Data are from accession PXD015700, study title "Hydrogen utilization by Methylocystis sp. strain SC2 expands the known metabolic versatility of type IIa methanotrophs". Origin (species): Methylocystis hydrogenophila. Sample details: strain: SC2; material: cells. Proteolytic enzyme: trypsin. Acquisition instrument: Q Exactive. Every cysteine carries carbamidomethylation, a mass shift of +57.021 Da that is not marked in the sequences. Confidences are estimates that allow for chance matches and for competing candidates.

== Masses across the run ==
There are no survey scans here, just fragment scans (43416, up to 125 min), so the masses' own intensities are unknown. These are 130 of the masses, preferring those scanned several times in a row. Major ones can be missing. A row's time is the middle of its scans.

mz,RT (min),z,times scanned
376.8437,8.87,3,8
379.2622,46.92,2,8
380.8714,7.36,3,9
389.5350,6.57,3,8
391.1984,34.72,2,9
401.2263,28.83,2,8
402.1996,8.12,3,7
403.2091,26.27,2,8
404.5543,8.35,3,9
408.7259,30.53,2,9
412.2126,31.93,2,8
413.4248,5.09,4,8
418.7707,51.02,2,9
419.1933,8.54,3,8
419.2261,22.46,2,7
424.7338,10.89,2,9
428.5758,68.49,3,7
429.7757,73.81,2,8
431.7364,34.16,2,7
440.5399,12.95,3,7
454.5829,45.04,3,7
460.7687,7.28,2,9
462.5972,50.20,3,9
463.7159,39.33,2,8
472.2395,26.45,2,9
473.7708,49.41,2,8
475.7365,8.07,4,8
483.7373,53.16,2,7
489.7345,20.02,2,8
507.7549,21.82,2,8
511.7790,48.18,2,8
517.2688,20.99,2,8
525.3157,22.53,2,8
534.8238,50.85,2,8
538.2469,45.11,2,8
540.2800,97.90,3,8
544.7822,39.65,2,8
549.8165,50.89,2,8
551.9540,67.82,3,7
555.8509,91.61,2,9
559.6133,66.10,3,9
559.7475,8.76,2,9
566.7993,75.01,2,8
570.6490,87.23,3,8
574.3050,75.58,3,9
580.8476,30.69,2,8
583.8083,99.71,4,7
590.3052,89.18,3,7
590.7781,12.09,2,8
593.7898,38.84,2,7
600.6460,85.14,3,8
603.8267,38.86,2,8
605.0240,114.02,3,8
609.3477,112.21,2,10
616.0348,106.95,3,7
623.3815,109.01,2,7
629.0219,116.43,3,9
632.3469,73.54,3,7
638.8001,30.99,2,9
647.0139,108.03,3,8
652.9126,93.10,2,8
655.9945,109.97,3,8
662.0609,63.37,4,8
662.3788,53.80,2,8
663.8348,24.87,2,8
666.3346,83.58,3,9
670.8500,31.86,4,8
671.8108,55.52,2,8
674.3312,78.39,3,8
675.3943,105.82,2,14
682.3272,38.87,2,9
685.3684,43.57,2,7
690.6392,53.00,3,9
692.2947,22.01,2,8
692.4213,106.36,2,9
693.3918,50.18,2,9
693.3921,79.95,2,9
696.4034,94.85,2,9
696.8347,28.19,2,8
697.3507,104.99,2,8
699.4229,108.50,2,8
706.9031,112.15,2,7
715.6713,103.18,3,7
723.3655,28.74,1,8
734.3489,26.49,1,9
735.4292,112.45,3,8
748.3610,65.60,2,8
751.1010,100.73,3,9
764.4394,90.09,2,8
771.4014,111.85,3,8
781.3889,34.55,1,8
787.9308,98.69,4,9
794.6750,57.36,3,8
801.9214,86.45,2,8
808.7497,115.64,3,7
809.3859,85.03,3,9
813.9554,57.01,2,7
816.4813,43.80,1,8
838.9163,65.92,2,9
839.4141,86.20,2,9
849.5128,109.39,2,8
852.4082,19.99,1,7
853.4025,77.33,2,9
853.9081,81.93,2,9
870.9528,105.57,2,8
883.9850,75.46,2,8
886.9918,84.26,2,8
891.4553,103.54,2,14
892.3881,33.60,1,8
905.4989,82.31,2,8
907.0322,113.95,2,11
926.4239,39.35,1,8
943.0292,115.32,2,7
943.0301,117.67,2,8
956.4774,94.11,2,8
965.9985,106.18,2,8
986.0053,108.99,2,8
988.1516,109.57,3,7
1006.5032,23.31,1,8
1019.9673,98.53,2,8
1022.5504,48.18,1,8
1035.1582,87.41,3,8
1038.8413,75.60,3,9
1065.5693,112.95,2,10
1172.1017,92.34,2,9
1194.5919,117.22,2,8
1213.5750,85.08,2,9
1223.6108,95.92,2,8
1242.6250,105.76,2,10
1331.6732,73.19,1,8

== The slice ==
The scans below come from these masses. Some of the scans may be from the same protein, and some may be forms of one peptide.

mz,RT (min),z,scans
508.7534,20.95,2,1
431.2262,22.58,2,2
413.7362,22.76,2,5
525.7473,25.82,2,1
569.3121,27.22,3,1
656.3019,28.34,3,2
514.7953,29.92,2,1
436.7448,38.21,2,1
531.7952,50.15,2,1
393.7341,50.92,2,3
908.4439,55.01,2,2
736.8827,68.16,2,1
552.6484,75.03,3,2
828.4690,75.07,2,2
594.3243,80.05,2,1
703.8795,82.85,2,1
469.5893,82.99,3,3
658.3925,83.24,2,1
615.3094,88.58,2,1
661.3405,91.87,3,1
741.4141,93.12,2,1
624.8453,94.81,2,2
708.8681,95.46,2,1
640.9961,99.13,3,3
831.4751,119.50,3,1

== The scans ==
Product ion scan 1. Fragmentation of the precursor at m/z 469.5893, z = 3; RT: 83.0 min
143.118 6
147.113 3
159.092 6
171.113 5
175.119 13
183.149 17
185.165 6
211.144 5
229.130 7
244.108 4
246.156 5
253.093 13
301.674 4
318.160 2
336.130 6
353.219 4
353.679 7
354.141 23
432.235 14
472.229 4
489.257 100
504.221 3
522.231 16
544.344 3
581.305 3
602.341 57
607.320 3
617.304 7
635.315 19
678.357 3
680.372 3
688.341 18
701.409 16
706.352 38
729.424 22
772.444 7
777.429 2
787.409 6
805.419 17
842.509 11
Candidate: DHTPALAVLGWAR
How sure: high, 99%
Protein: Transcriptional regulator (F7D13_11610, A0ABX6EIP0, Methylocystis rosea)
Ion assignments:
- AV-CO internal, 143.118
- immonium W, 159.092
- AV internal, 171.113
- y1, 175.119
- y2-NH3, 229.130
- GW internal, 244.108
- y2, 246.156
- b2, 253.093
- y5²⁺, 301.674
- b6²⁺, 318.160
- b3-H2O, 336.130
- PALA internal, 353.219
- b7²⁺, 353.679
- b3, 354.141
- y3, 432.235
- y4-NH3, 472.229
- y4, 489.257
- b5-H2O, 504.221
- b5, 522.231
- b11²⁺, 581.305
- y5, 602.341
- a6, 607.320
- b6-H2O, 617.304
- b6, 635.315
- a7, 678.357
- b7-H2O, 688.341
- y6, 701.409
- b7, 706.352
- y7, 772.444
- a8, 777.429
- b8-H2O, 787.409
- b8, 805.419

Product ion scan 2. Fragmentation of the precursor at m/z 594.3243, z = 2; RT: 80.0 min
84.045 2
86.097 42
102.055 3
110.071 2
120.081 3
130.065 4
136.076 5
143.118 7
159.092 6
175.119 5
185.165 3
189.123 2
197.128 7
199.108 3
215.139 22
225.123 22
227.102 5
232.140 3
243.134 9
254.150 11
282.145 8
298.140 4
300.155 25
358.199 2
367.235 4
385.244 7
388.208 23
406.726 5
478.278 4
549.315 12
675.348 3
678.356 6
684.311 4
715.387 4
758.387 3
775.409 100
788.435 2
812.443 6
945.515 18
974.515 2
Candidate: ELGLPEAFVGR
How sure: high, 99%
Protein: GMP synthase [glutamine-hydrolyzing] (guaA, A0ABX6ECS8, Methylocystis rosea)
Ion assignments:
- immonium E-H2O, 84.045
- immonium L/I, 86.097
- a1, 102.055
- immonium F, 120.081
- y1, 175.119
- PE-CO internal, 199.108
- a2, 215.139
- b2-H2O, 225.123
- PE internal, 227.102
- y2, 232.140
- b2, 243.134
- b3-H2O, 282.145
- PEA internal, 298.140
- b3, 300.155
- y7²⁺, 388.208
- y4, 478.278
- y5, 549.315
- y6, 678.356
- y7-NH3, 758.387
- y7, 775.409
- y9, 945.515

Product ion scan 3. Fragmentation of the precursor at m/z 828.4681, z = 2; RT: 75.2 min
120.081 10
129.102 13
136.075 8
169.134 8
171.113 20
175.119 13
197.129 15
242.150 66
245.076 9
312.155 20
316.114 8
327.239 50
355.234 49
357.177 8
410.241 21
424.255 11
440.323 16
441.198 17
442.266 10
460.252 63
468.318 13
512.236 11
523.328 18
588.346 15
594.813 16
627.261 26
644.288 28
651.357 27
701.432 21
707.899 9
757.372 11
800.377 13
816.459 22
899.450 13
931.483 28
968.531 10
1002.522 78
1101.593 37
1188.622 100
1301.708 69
Candidate: LGAILSVADDLKPTSR
How sure: high, 99%
Protein: Heavy metal translocating P-type ATPase (F7D13_05000, A0ABX6EG93, Methylocystis rosea)
Ion assignments:
- b2, 171.113
- y1, 175.119
- b3, 242.150
- a4, 327.239
- b4, 355.234
- a5, 440.323
- y4, 460.252
- b5, 468.318
- y5, 588.346
- y11²⁺, 594.813
- y12²⁺, 651.357
- y6, 701.432
- y13²⁺, 707.899
- y7, 816.459
- y8, 931.483
- y9, 1002.522
- y10, 1101.593
- y11, 1188.622
- y12, 1301.708

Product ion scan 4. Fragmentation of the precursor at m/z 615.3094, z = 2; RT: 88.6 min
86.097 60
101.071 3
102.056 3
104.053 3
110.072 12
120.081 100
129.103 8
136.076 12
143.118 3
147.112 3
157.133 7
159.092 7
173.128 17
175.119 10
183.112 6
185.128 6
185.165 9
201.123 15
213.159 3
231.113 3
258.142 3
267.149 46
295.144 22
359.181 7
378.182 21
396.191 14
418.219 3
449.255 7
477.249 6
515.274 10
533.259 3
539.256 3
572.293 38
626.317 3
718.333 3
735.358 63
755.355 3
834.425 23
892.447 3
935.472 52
Candidate: FFTVYGPWGR
How sure: high, 99%
Protein: NAD-dependent epimerase/dehydratase family protein (F7D13_10025, A0ABX6EIW0, Methylocystis rosea)
Ion assignments:
- immonium F, 120.081
- immonium Y, 136.076
- immonium W, 159.092
- TV-CO internal, 173.128
- y1, 175.119
- TV-H2O internal, 183.112
- TV internal, 201.123
- a2, 267.149
- b2, 295.144
- b3-H2O, 378.182
- b3, 396.191
- y3, 418.219
- b4-H2O, 477.249
- y4, 515.274
- y9-NH3²⁺, 533.259
- y5, 572.293
- y6-NH3, 718.333
- y6, 735.358
- y7, 834.425
- y8, 935.472

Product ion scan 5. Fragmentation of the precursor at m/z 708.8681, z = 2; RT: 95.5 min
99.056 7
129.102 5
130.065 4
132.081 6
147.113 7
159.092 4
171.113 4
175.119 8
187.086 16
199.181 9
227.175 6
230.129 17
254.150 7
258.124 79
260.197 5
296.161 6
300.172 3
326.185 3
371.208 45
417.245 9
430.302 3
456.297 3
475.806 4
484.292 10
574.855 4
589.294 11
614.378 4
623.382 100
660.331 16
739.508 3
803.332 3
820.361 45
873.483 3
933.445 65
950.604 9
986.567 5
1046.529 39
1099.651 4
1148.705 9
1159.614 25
Candidate: AWLILCAGDLER
How sure: low, 50%
Also possible: AWLLLCAGDLER, low, 50%
The sequence fits with Ile and with Leu.
Protein: Transcriptional regulator (F7D13_11610, A0ABX6EIP0, Methylocystis rosea)
Ion assignments for the leading candidate:
- immonium W, 159.092
- y1, 175.119
- LI-CO internal, 199.181
- LI internal, 227.175
- a2, 230.129
- b2, 258.124
- WL internal, 300.172
- b3, 371.208
- y3, 417.245
- a4, 456.297
- b4, 484.292
- y5, 589.294
- y6, 660.331
- y7-NH3, 803.332
- y7, 820.361
- y8, 933.445
- y9, 1046.529
- y10, 1159.614

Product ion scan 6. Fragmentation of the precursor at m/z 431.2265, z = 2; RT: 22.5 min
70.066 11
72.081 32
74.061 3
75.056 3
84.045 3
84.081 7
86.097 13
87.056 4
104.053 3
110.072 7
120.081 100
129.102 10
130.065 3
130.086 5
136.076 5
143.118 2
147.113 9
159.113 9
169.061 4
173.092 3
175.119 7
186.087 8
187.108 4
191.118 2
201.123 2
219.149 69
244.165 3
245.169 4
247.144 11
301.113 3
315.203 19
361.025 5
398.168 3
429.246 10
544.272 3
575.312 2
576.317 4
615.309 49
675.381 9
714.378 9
Candidate: FVADNPAK
How sure: high, 99%
Protein: Nucleoside deaminase (F7D13_09495, A0ABX6ER11, Methylocystis rosea)
Ion assignments:
- immonium P, 70.066
- immonium V, 72.081
- immonium K-NH3, 84.081
- immonium N, 87.056
- immonium F, 120.081
- y1-H2O, 129.102
- y1-NH3, 130.086
- y1, 147.113
- y2-NH3, 201.123
- a2, 219.149
- b2, 247.144
- ADN internal, 301.113
- y3, 315.203
- ADNP internal, 398.168
- y4, 429.246
- y5, 544.272
- y6, 615.309
- y7, 714.378

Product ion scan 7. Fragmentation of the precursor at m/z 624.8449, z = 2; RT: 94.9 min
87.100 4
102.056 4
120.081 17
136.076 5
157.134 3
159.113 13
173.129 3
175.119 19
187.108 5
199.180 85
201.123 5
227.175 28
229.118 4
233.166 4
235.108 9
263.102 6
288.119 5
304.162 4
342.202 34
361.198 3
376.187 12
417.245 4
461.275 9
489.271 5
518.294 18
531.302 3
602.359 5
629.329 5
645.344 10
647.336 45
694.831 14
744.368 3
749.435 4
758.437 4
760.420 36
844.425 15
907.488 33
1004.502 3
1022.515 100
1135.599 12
Candidate: LLDFIETIER
How sure: high, 99%
Protein: NAD-dependent epimerase/dehydratase family protein (F7D13_10025, A0ABX6EIW0, Methylocystis rosea)
Ion assignments:
- immonium E, 102.056
- immonium F, 120.081
- y1, 175.119
- a2, 199.180
- LD-CO internal, 201.123
- b2, 227.175
- LD internal, 229.118
- DF-CO internal, 235.108
- DF internal, 263.102
- y2, 304.162
- b3, 342.202
- LDF internal, 376.187
- y3, 417.245
- a4, 461.275
- b4, 489.271
- y4, 518.294
- b5, 602.359
- y5-H2O, 629.329
- y5, 647.336
- y6, 760.420
- y7, 907.488
- y8-H2O, 1004.502
- y8, 1022.515
- y9, 1135.599

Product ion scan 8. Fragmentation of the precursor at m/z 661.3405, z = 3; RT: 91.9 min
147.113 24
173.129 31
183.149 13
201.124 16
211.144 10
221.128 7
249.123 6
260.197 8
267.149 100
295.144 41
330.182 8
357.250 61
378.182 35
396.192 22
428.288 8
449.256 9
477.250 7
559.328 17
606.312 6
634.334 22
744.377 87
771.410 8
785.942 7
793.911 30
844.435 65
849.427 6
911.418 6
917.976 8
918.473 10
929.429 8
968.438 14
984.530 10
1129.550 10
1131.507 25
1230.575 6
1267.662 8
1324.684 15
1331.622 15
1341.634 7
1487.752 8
Compared with scan 4, this peptide measures about 752.40 Da heavier. The peaks in common include scan 4's b2 and b3. Shifted by that mass: scan 4's y4 to 1267.662 (y11 here), y5 to 1324.684 (y12 here), y6 to 1487.752 (y13 here).
Candidate: FFTVYGPWGRPDMAPLK
How sure: fairly high, 90%
Protein: NAD-dependent epimerase/dehydratase family protein (F7D13_10025, A0ABX6EIW0, Methylocystis rosea)
Ion assignments:
- y1, 147.113
- TV-CO internal, 173.129
- PL-CO internal, 183.149
- TV internal, 201.124
- PL internal, 211.144
- FT-CO internal, 221.128
- FT internal, 249.123
- y2, 260.197
- a2, 267.149
- b2, 295.144
- y3, 357.250
- b3-H2O, 378.182
- b3, 396.192
- y4, 428.288
- b4-H2O, 477.250
- y5, 559.328
- y11²⁺, 634.334
- y13²⁺, 744.377
- y7, 771.410
- y14²⁺, 793.911
- y15²⁺, 844.435
- y16²⁺, 917.976
- y16²⁺ 13C, 918.473
- y9, 984.530
- y11, 1267.662
- y12, 1324.684
- y13, 1487.752

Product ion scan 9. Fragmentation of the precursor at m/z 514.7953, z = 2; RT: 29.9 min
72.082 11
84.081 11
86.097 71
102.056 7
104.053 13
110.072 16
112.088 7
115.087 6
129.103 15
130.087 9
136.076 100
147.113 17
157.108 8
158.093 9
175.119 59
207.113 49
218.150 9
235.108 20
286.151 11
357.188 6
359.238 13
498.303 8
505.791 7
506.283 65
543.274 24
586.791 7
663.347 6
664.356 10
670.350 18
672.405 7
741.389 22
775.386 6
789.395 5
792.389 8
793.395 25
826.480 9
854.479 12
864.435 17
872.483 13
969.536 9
Candidate: RAEALEAIR
How sure: high, 98%
Protein: Transcriptional regulator (F7D13_11610, A0ABX6EIP0, Methylocystis rosea)
Ion assignments:
- immonium L/I, 86.097
- immonium E, 102.056
- immonium R-NH3, 112.088
- y1-H2O, 157.108
- y1-NH3, 158.093
- y1, 175.119
- b3, 357.188
- y3, 359.238
- p-H2O²⁺, 505.791
- p-NH3²⁺, 506.283
- b6, 670.350
- y6, 672.405
- b7, 741.389
- a8, 826.480
- b8, 854.479
- y8, 872.483

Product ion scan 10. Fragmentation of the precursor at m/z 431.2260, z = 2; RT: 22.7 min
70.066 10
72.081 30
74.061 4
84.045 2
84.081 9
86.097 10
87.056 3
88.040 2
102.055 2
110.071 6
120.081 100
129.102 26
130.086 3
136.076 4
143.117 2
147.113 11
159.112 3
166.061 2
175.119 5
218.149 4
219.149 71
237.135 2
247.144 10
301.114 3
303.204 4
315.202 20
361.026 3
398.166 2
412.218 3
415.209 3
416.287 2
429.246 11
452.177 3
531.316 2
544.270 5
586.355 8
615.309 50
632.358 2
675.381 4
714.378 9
The same precursor as scan 6 and at about the same time. The peaks in common include scan 6's b2, y1, y3, y4, y5, y6 and y7.
Candidate: FVADNPAK
How sure: high, 99%
Protein: Nucleoside deaminase (F7D13_09495, A0ABX6ER11, Methylocystis rosea)
Ion assignments:
- immonium P, 70.066
- immonium V, 72.081
- immonium K-NH3, 84.081
- immonium N, 87.056
- immonium D, 88.040
- immonium F, 120.081
- y1-H2O, 129.102
- y1-NH3, 130.086
- y1, 147.113
- y2, 218.149
- a2, 219.149
- b2, 247.144
- ADN internal, 301.114
- y3, 315.202
- ADNP internal, 398.166
- y4-NH3, 412.218
- y4, 429.246
- y5, 544.270
- y6, 615.309
- y7, 714.378

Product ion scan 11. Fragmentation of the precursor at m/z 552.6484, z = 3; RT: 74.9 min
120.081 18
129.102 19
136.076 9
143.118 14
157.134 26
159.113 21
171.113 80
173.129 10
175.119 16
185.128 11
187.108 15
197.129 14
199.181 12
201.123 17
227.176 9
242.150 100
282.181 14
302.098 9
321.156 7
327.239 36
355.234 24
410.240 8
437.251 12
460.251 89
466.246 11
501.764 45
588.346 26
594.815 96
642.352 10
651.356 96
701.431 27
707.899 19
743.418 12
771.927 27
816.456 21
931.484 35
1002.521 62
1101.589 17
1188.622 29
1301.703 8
The same neutral mass as scan 3, in a different charge state and at about the same time. Recurring here: that scan's y8, y9, y10, y11, y11²⁺, y12, y12²⁺ and y13²⁺.
Candidate: LGAILSVADDLKPTSR
How sure: high, 99%
Protein: Heavy metal translocating P-type ATPase (F7D13_05000, A0ABX6EG93, Methylocystis rosea)
Ion assignments:
- a2, 143.118
- AI-CO internal, 157.134
- SV-CO internal, 159.113
- b2, 171.113
- LS-CO internal, 173.129
- y1, 175.119
- AI internal, 185.128
- SV internal, 187.108
- IL-CO internal, 199.181
- LS internal, 201.123
- IL internal, 227.176
- b3, 242.150
- ADD internal, 302.098
- a4, 327.239
- b4, 355.234
- y4, 460.251
- y8²⁺, 466.246
- y9²⁺, 501.764
- y5, 588.346
- y11²⁺, 594.815
- y12-H2O²⁺, 642.352
- y12²⁺, 651.356
- y6, 701.431
- y13²⁺, 707.899
- y14²⁺, 743.418
- y15²⁺, 771.927
- y7, 816.456
- y8, 931.484
- y9, 1002.521
- y10, 1101.589
- y11, 1188.622
- y12, 1301.703

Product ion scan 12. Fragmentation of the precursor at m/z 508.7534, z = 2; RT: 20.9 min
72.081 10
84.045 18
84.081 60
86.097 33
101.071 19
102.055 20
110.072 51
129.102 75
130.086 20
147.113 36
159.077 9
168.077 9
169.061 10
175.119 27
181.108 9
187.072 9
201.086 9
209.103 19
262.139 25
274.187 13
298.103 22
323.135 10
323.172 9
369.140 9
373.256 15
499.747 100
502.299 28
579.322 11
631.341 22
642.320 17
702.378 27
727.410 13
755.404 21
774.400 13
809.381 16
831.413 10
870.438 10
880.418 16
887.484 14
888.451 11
Candidate: QGEAEEVVR
How sure: high, 99%
Protein: GMP synthase [glutamine-hydrolyzing] (guaA, A0ABX6ECS8, Methylocystis rosea)
Ion assignments:
- immonium V, 72.081
- immonium E-H2O, 84.045
- a1, 101.071
- immonium E, 102.055
- b2-H2O, 168.077
- b2-NH3, 169.061
- y1, 175.119
- y2, 274.187
- b3-NH3, 298.103
- b4-NH3, 369.140
- y3, 373.256
- p-H2O²⁺, 499.747
- y4, 502.299
- y5, 631.341
- y6, 702.378
- y7, 831.413
- y8-H2O, 870.438

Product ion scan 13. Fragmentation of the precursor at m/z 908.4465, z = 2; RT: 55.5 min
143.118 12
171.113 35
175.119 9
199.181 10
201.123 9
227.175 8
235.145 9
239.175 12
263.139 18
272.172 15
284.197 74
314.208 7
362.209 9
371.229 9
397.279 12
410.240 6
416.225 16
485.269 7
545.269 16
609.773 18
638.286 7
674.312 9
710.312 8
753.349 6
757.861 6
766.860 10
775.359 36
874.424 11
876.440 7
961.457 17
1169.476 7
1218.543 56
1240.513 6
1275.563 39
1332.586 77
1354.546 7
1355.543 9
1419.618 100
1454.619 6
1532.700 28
Candidate: no reliable match

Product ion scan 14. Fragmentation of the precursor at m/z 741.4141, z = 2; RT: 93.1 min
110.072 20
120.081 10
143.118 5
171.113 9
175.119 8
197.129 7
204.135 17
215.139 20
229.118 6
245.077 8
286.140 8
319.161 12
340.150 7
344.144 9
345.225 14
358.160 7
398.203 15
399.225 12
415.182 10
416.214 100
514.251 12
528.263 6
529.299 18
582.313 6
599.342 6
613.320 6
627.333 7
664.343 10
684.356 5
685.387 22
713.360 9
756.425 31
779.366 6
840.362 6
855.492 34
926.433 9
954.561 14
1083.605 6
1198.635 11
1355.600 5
Candidate: LGIDEVVAGVLPDGK
How sure: high, 99%
Protein: Heavy metal translocating P-type ATPase (F7D13_05000, A0ABX6EG93, Methylocystis rosea)
Ion assignments:
- a2, 143.118
- b2, 171.113
- y2, 204.135
- ID internal, 229.118
- DE internal, 245.077
- GID internal, 286.140
- y3, 319.161
- IDE-H2O internal, 340.150
- DEV internal, 344.144
- IDE internal, 358.160
- y4-H2O, 398.203
- b4, 399.225
- GIDE internal, 415.182
- y4, 416.214
- b5, 528.263
- y5, 529.299
- a6, 599.342
- b6, 627.333
- y7, 685.387
- y8, 756.425
- y9, 855.492
- y10, 954.561
- y11, 1083.605
- y12, 1198.635

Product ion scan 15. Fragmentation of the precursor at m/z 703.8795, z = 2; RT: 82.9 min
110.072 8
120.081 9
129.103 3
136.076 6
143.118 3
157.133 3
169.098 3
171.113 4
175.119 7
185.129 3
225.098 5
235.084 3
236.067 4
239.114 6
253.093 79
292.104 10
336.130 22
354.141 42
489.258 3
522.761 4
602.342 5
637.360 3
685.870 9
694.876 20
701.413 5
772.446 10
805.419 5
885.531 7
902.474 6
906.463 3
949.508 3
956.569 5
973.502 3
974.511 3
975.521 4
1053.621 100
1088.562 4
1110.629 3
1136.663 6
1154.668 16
The same neutral mass as scan 1, at another charge and at about the same time. Recurring here: scan 1's b2, b3, b8, y1, y4, y5, y6 and y7.
Candidate: DHTPALAVLGWAR
How sure: high, 99%
Protein: Transcriptional regulator (F7D13_11610, A0ABX6EIP0, Methylocystis rosea)
Ion assignments:
- immonium H, 110.072
- AV-CO internal, 143.118
- AL-CO internal, 157.133
- PA internal, 169.098
- AV internal, 171.113
- y1, 175.119
- AL internal, 185.129
- a2, 225.098
- b2-H2O, 235.084
- HT internal, 239.114
- b2, 253.093
- b3-H2O, 336.130
- b3, 354.141
- y4, 489.258
- y5, 602.342
- y12-H2O²⁺, 637.360
- p-H2O²⁺, 694.876
- y6, 701.413
- y7, 772.446
- b8, 805.419
- y8, 885.531
- y9, 956.569
- b10, 975.521
- y10, 1053.621
- y11-H2O, 1136.663
- y11, 1154.668

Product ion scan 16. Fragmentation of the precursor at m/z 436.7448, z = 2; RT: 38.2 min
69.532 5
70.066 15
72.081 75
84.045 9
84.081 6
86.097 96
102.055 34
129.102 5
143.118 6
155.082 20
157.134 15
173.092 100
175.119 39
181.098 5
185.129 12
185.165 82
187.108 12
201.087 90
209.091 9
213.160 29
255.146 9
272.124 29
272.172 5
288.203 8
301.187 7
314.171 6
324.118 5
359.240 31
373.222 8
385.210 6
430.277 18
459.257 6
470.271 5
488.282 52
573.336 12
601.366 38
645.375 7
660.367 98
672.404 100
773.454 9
Compared with scan 9, the neutral mass is about 156.10 Da lighter. Recurring here: that scan's y1, y3 and y6. Shifted by that mass: that scan's b3 to 201.087 (b2 here).
Candidate: AEALEAIR
How sure: high, 99%
Protein: Transcriptional regulator (F7D13_11610, A0ABX6EIP0, Methylocystis rosea)
Ion assignments:
- immonium E-H2O, 84.045
- immonium L/I, 86.097
- immonium E, 102.055
- AL-CO internal, 157.134
- a2, 173.092
- y1, 175.119
- AL internal, 185.129
- b2, 201.087
- b3, 272.124
- y2, 288.203
- y5²⁺, 301.187
- EAL internal, 314.171
- y3, 359.240
- b4, 385.210
- y4-H2O, 470.271
- y4, 488.282
- y5, 601.366
- y6, 672.404
Likely interfering peptide: VLSSLTPR, charge 2, m/z 436.76; its peaks: b2 213.160, y2 272.172, y3 373.222, y5 573.336, y6 660.367, y7 773.454

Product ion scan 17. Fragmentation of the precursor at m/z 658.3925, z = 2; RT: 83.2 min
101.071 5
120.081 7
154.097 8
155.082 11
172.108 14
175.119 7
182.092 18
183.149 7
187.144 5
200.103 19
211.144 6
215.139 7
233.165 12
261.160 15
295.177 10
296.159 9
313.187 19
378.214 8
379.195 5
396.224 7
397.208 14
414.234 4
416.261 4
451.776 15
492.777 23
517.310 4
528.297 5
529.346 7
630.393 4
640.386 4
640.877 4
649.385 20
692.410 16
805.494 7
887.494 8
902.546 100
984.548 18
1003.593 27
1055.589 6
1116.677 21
Candidate: QALTPLYLQIR
How sure: high, 99%
Protein: BLUF domain-containing protein (F7D13_16025, A0ABX6EKV5, Methylocystis rosea)
Ion assignments:
- a1, 101.071
- a2, 172.108
- y1, 175.119
- b2-H2O, 182.092
- PL-CO internal, 183.149
- LT-CO internal, 187.144
- b2, 200.103
- PL internal, 211.144
- LT internal, 215.139
- b3-H2O, 295.177
- b3-NH3, 296.159
- b3, 313.187
- b4-H2O, 396.224
- b4-NH3, 397.208
- b4, 414.234
- y3, 416.261
- y7²⁺, 451.776
- y4, 529.346
- p-H2O²⁺, 649.385
- y5, 692.410
- y6, 805.494
- y7, 902.546
- y8, 1003.593
- y9, 1116.677

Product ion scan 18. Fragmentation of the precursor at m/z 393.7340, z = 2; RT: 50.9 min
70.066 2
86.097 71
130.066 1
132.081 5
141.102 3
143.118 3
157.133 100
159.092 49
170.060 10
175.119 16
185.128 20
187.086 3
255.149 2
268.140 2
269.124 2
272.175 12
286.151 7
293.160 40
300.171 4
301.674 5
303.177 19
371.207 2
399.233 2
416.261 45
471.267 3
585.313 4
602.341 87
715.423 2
Candidate: LAWLGAR
How sure: medium, 65%
Protein: beta-N-acetylhexosaminidase (nagZ, A0ABX6EFN6, Methylocystis rosea), if the peptide is right
Ion assignments:
- immonium L/I, 86.097
- a2, 157.133
- immonium W, 159.092
- y1, 175.119
- b2, 185.128
- WL-CO internal, 272.175
- y3-NH3, 286.151
- y5-NH3²⁺, 293.160
- WL internal, 300.171
- y5²⁺, 301.674
- y3, 303.177
- b3, 371.207
- y4-NH3, 399.233
- y4, 416.261
- y5-NH3, 585.313
- y5, 602.341

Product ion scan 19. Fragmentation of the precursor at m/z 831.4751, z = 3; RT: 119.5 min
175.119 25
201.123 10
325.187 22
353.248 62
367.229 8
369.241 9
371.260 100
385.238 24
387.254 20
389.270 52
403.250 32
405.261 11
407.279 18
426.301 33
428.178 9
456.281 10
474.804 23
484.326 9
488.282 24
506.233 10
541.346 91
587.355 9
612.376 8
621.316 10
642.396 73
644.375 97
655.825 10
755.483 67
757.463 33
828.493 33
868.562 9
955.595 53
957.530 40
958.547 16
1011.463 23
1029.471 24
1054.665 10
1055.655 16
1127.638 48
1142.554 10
Candidate: no confident match

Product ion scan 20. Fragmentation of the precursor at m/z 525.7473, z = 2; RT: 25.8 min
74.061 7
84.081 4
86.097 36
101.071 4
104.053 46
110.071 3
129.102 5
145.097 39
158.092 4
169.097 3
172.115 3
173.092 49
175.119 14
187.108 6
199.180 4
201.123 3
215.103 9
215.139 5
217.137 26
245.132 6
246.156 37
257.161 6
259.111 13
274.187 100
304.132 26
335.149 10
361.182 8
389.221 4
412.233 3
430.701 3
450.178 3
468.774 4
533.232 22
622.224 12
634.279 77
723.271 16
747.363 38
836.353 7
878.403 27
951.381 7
Candidate: TAMITGDDAR
How sure: high, 99%
Protein: Heavy metal translocating P-type ATPase (F7D13_05000, A0ABX6EG93, Methylocystis rosea)
Ion assignments:
- a1, 74.061
- immonium L/I, 86.097
- immonium M, 104.053
- a2, 145.097
- y1-NH3, 158.092
- b2, 173.092
- y1, 175.119
- IT internal, 215.139
- MI-CO internal, 217.137
- MI internal, 245.132
- y2, 246.156
- b3, 304.132
- y3, 361.182
- y8-H2O²⁺, 430.701
- y5, 533.232
- y6, 634.279
- y7, 747.363
- y8, 878.403

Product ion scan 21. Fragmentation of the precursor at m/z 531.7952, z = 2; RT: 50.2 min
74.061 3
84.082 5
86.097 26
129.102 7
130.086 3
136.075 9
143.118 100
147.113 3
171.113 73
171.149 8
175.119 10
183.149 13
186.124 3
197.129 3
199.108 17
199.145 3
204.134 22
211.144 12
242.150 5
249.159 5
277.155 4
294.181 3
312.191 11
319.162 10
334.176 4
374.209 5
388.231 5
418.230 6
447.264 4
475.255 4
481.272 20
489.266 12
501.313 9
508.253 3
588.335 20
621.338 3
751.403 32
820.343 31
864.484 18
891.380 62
Candidate: TPLYVAVDGK
How sure: high, 99%
Protein: Heavy metal translocating P-type ATPase (F7D13_05000, A0ABX6EG93, Methylocystis rosea)
Ion assignments:
- a1, 74.061
- immonium K-NH3, 84.082
- immonium L/I, 86.097
- y1-H2O, 129.102
- y1-NH3, 130.086
- immonium Y, 136.075
- y1, 147.113
- a2, 171.113
- PL-CO internal, 183.149
- y2-H2O, 186.124
- b2, 199.108
- y2, 204.134
- PL internal, 211.144
- LY-CO internal, 249.159
- LY internal, 277.155
- b3-H2O, 294.181
- b3, 312.191
- y3, 319.162
- YVA internal, 334.176
- PLY internal, 374.209
- y4, 418.230
- a4, 447.264
- b4, 475.255
- y9²⁺, 481.272
- y5, 489.266
- y6, 588.335
- y7, 751.403
- y8, 864.484

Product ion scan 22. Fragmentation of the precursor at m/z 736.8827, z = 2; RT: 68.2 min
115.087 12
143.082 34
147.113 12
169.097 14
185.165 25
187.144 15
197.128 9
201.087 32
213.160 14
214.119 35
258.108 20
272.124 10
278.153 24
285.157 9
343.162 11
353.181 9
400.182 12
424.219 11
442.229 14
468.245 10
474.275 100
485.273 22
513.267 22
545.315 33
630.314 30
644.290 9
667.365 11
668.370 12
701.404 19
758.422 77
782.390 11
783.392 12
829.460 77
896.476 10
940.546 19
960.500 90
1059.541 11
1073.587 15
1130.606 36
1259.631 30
Candidate: AAAEGLMAGGVAPVMK
How sure: high, 99%
Protein: beta-N-acetylhexosaminidase (nagZ, A0ABX6EFN6, Methylocystis rosea)
Ion assignments:
- a2, 115.087
- b2, 143.082
- y1, 147.113
- AP internal, 169.097
- PV internal, 197.128
- AE internal, 201.087
- b3, 214.119
- AEG internal, 258.108
- AAE internal, 272.124
- y2, 278.153
- AGGV internal, 285.157
- b4, 343.162
- b5, 400.182
- y4, 474.275
- a6, 485.273
- b6, 513.267
- y5, 545.315
- y7, 701.404
- y8, 758.422
- y9, 829.460
- y10, 960.500
- y11, 1073.587
- y12, 1130.606

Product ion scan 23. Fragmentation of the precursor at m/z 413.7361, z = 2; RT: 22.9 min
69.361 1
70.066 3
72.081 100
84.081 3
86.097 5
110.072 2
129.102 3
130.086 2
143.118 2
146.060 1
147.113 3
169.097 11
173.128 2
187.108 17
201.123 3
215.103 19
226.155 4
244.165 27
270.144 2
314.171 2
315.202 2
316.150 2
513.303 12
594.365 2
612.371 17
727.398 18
Candidate: VDVTPAPK
How sure: high, 99%
Protein: Heavy metal translocating P-type ATPase (F7D13_05000, A0ABX6EG93, Methylocystis rosea)
Ion assignments:
- immonium P, 70.066
- immonium V, 72.081
- immonium K-NH3, 84.081
- y1-H2O, 129.102
- y1-NH3, 130.086
- y1, 147.113
- PA internal, 169.097
- VT-CO internal, 173.128
- a2, 187.108
- VT internal, 201.123
- b2, 215.103
- y2-H2O, 226.155
- y2, 244.165
- TPA internal, 270.144
- b3, 314.171
- y3, 315.202
- DVT internal, 316.150
- y5, 513.303
- y6-H2O, 594.365
- y6, 612.371
- y7, 727.398

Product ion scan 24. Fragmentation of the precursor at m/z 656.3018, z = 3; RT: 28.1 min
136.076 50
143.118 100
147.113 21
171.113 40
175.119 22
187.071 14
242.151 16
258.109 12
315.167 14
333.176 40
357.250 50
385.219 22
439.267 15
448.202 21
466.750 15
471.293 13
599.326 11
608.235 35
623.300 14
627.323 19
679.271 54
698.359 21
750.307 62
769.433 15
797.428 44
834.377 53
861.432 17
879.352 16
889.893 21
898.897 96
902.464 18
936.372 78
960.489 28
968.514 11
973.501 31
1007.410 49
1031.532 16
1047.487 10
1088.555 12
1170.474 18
Candidate: no peptide assigned

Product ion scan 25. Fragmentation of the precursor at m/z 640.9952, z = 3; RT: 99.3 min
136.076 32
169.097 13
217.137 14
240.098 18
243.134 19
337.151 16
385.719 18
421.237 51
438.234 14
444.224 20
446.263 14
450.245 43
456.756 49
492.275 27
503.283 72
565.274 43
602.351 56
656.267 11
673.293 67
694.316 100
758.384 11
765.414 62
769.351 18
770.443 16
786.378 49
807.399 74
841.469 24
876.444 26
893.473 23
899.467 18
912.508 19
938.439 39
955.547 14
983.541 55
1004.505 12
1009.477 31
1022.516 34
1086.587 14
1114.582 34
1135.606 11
Candidate: GFLRPAQAAAMIEDFAGR
How sure: fairly high, 90%
Protein: Transcriptional regulator (F7D13_11610, A0ABX6EIP0, Methylocystis rosea)
Ion assignments:
- PA internal, 169.097
- IE internal, 243.134
- b7²⁺, 385.719
- b8²⁺, 421.237
- y4, 450.245
- b9²⁺, 456.756
- b10²⁺, 492.275
- y5, 565.274
- y6, 694.316
- y7, 807.399
- b8, 841.469
- b9, 912.508
- y8, 938.439
- a10, 955.547
- b10, 983.541
- y9, 1009.477
- a11, 1086.587
- b11, 1114.582

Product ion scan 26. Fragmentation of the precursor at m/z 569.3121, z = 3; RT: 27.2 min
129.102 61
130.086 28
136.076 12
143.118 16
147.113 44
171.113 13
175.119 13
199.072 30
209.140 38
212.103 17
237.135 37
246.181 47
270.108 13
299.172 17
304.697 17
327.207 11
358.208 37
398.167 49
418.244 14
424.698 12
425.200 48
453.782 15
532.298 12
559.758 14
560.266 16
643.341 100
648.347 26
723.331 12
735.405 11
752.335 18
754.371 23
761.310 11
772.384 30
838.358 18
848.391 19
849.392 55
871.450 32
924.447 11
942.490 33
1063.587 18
Candidate: HVTKAVQAVEPNADVK
How sure: fairly high, 90%
Protein: Heavy metal translocating P-type ATPase (F7D13_05000, A0ABX6EG93, Methylocystis rosea)
Ion assignments:
- y1-H2O, 129.102
- y1-NH3, 130.086
- AV-CO internal, 143.118
- y1, 147.113
- AV internal, 171.113
- a2, 209.140
- PN internal, 212.103
- b2, 237.135
- y2, 246.181
- AVQ internal, 299.172
- PNAD internal, 398.167
- b8²⁺, 418.244
- b10²⁺, 532.298
- y6, 643.341
- y14²⁺, 735.405
- y7-H2O, 754.371
- y7, 772.384
- y8, 871.450
- y9, 942.490
- b10, 1063.587

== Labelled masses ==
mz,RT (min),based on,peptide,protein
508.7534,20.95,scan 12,QGEAEEVVR,guaA
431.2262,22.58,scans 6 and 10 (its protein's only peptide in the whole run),FVADNPAK,Nucleoside deaminase (A0ABX6ER11) (rests on one peptide)
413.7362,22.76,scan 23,VDVTPAPK,Heavy metal translocating P-type ATPase (A0ABX6EG93)
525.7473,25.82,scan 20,TAMITGDDAR,Heavy metal translocating P-type ATPase (A0ABX6EG93)
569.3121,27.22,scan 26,HVTKAVQAVEPNADVK,Heavy metal translocating P-type ATPase (A0ABX6EG93)
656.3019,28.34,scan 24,no label,-
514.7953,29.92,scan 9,RAEALEAIR,Transcriptional regulator (A0ABX6EIP0)
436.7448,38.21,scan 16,AEALEAIR,Transcriptional regulator (A0ABX6EIP0)
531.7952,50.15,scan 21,TPLYVAVDGK,Heavy metal translocating P-type ATPase (A0ABX6EG93)
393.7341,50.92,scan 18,LAWLGAR (uncertain),"nagZ, if the peptide is right"
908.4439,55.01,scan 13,no label,-
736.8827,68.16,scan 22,AAAEGLMAGGVAPVMK,nagZ
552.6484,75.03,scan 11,LGAILSVADDLKPTSR,Heavy metal translocating P-type ATPase (A0ABX6EG93)
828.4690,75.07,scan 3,LGAILSVADDLKPTSR,Heavy metal translocating P-type ATPase (A0ABX6EG93)
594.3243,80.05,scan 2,ELGLPEAFVGR,guaA
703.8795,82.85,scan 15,DHTPALAVLGWAR,Transcriptional regulator (A0ABX6EIP0)
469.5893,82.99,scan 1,DHTPALAVLGWAR,Transcriptional regulator (A0ABX6EIP0)
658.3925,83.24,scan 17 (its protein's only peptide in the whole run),QALTPLYLQIR,BLUF domain-containing protein (A0ABX6EKV5) (rests on one peptide)
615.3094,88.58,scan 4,FFTVYGPWGR,NAD-dependent epimerase/dehydratase family protein (A0ABX6EIW0)
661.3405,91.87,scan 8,FFTVYGPWGRPDMAPLK,NAD-dependent epimerase/dehydratase family protein (A0ABX6EIW0)
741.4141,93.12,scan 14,LGIDEVVAGVLPDGK,Heavy metal translocating P-type ATPase (A0ABX6EG93)
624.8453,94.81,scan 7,LLDFIETIER,NAD-dependent epimerase/dehydratase family protein (A0ABX6EIW0)
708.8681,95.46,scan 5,AWLILCAGDLER (I or L uncertain),Transcriptional regulator (A0ABX6EIP0)
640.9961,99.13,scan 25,GFLRPAQAAAMIEDFAGR,Transcriptional regulator (A0ABX6EIP0)
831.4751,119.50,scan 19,no label,-

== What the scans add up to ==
- Scans 1, 5, 9, 15, 16 and 25: 5 peptides of Transcriptional regulator (F7D13_11610, A0ABX6EIP0, Methylocystis rosea). These scans cover residues 176-193, 200-212, 278-289 and 388-396 of its 437 residues.
- Scans 2 and 12: 2 peptides of GMP synthase [glutamine-hydrolyzing] (guaA, A0ABX6ECS8, Methylocystis rosea). These scans cover residues 271-279 and 399-409 of its 534 residues.
- Scans 3, 11, 14, 20, 21, 23 and 26: 6 peptides of Heavy metal translocating P-type ATPase (F7D13_05000, A0ABX6EG93, Methylocystis rosea). These scans cover residues 622-647, 660-669, 678-692, 867-882 and 890-897 of its 917 residues.
- Scans 4, 7 and 8: 3 peptides of NAD-dependent epimerase/dehydratase family protein (F7D13_10025, A0ABX6EIW0, Methylocystis rosea). These scans cover residues 179-195 and 264-273 of its 336 residues.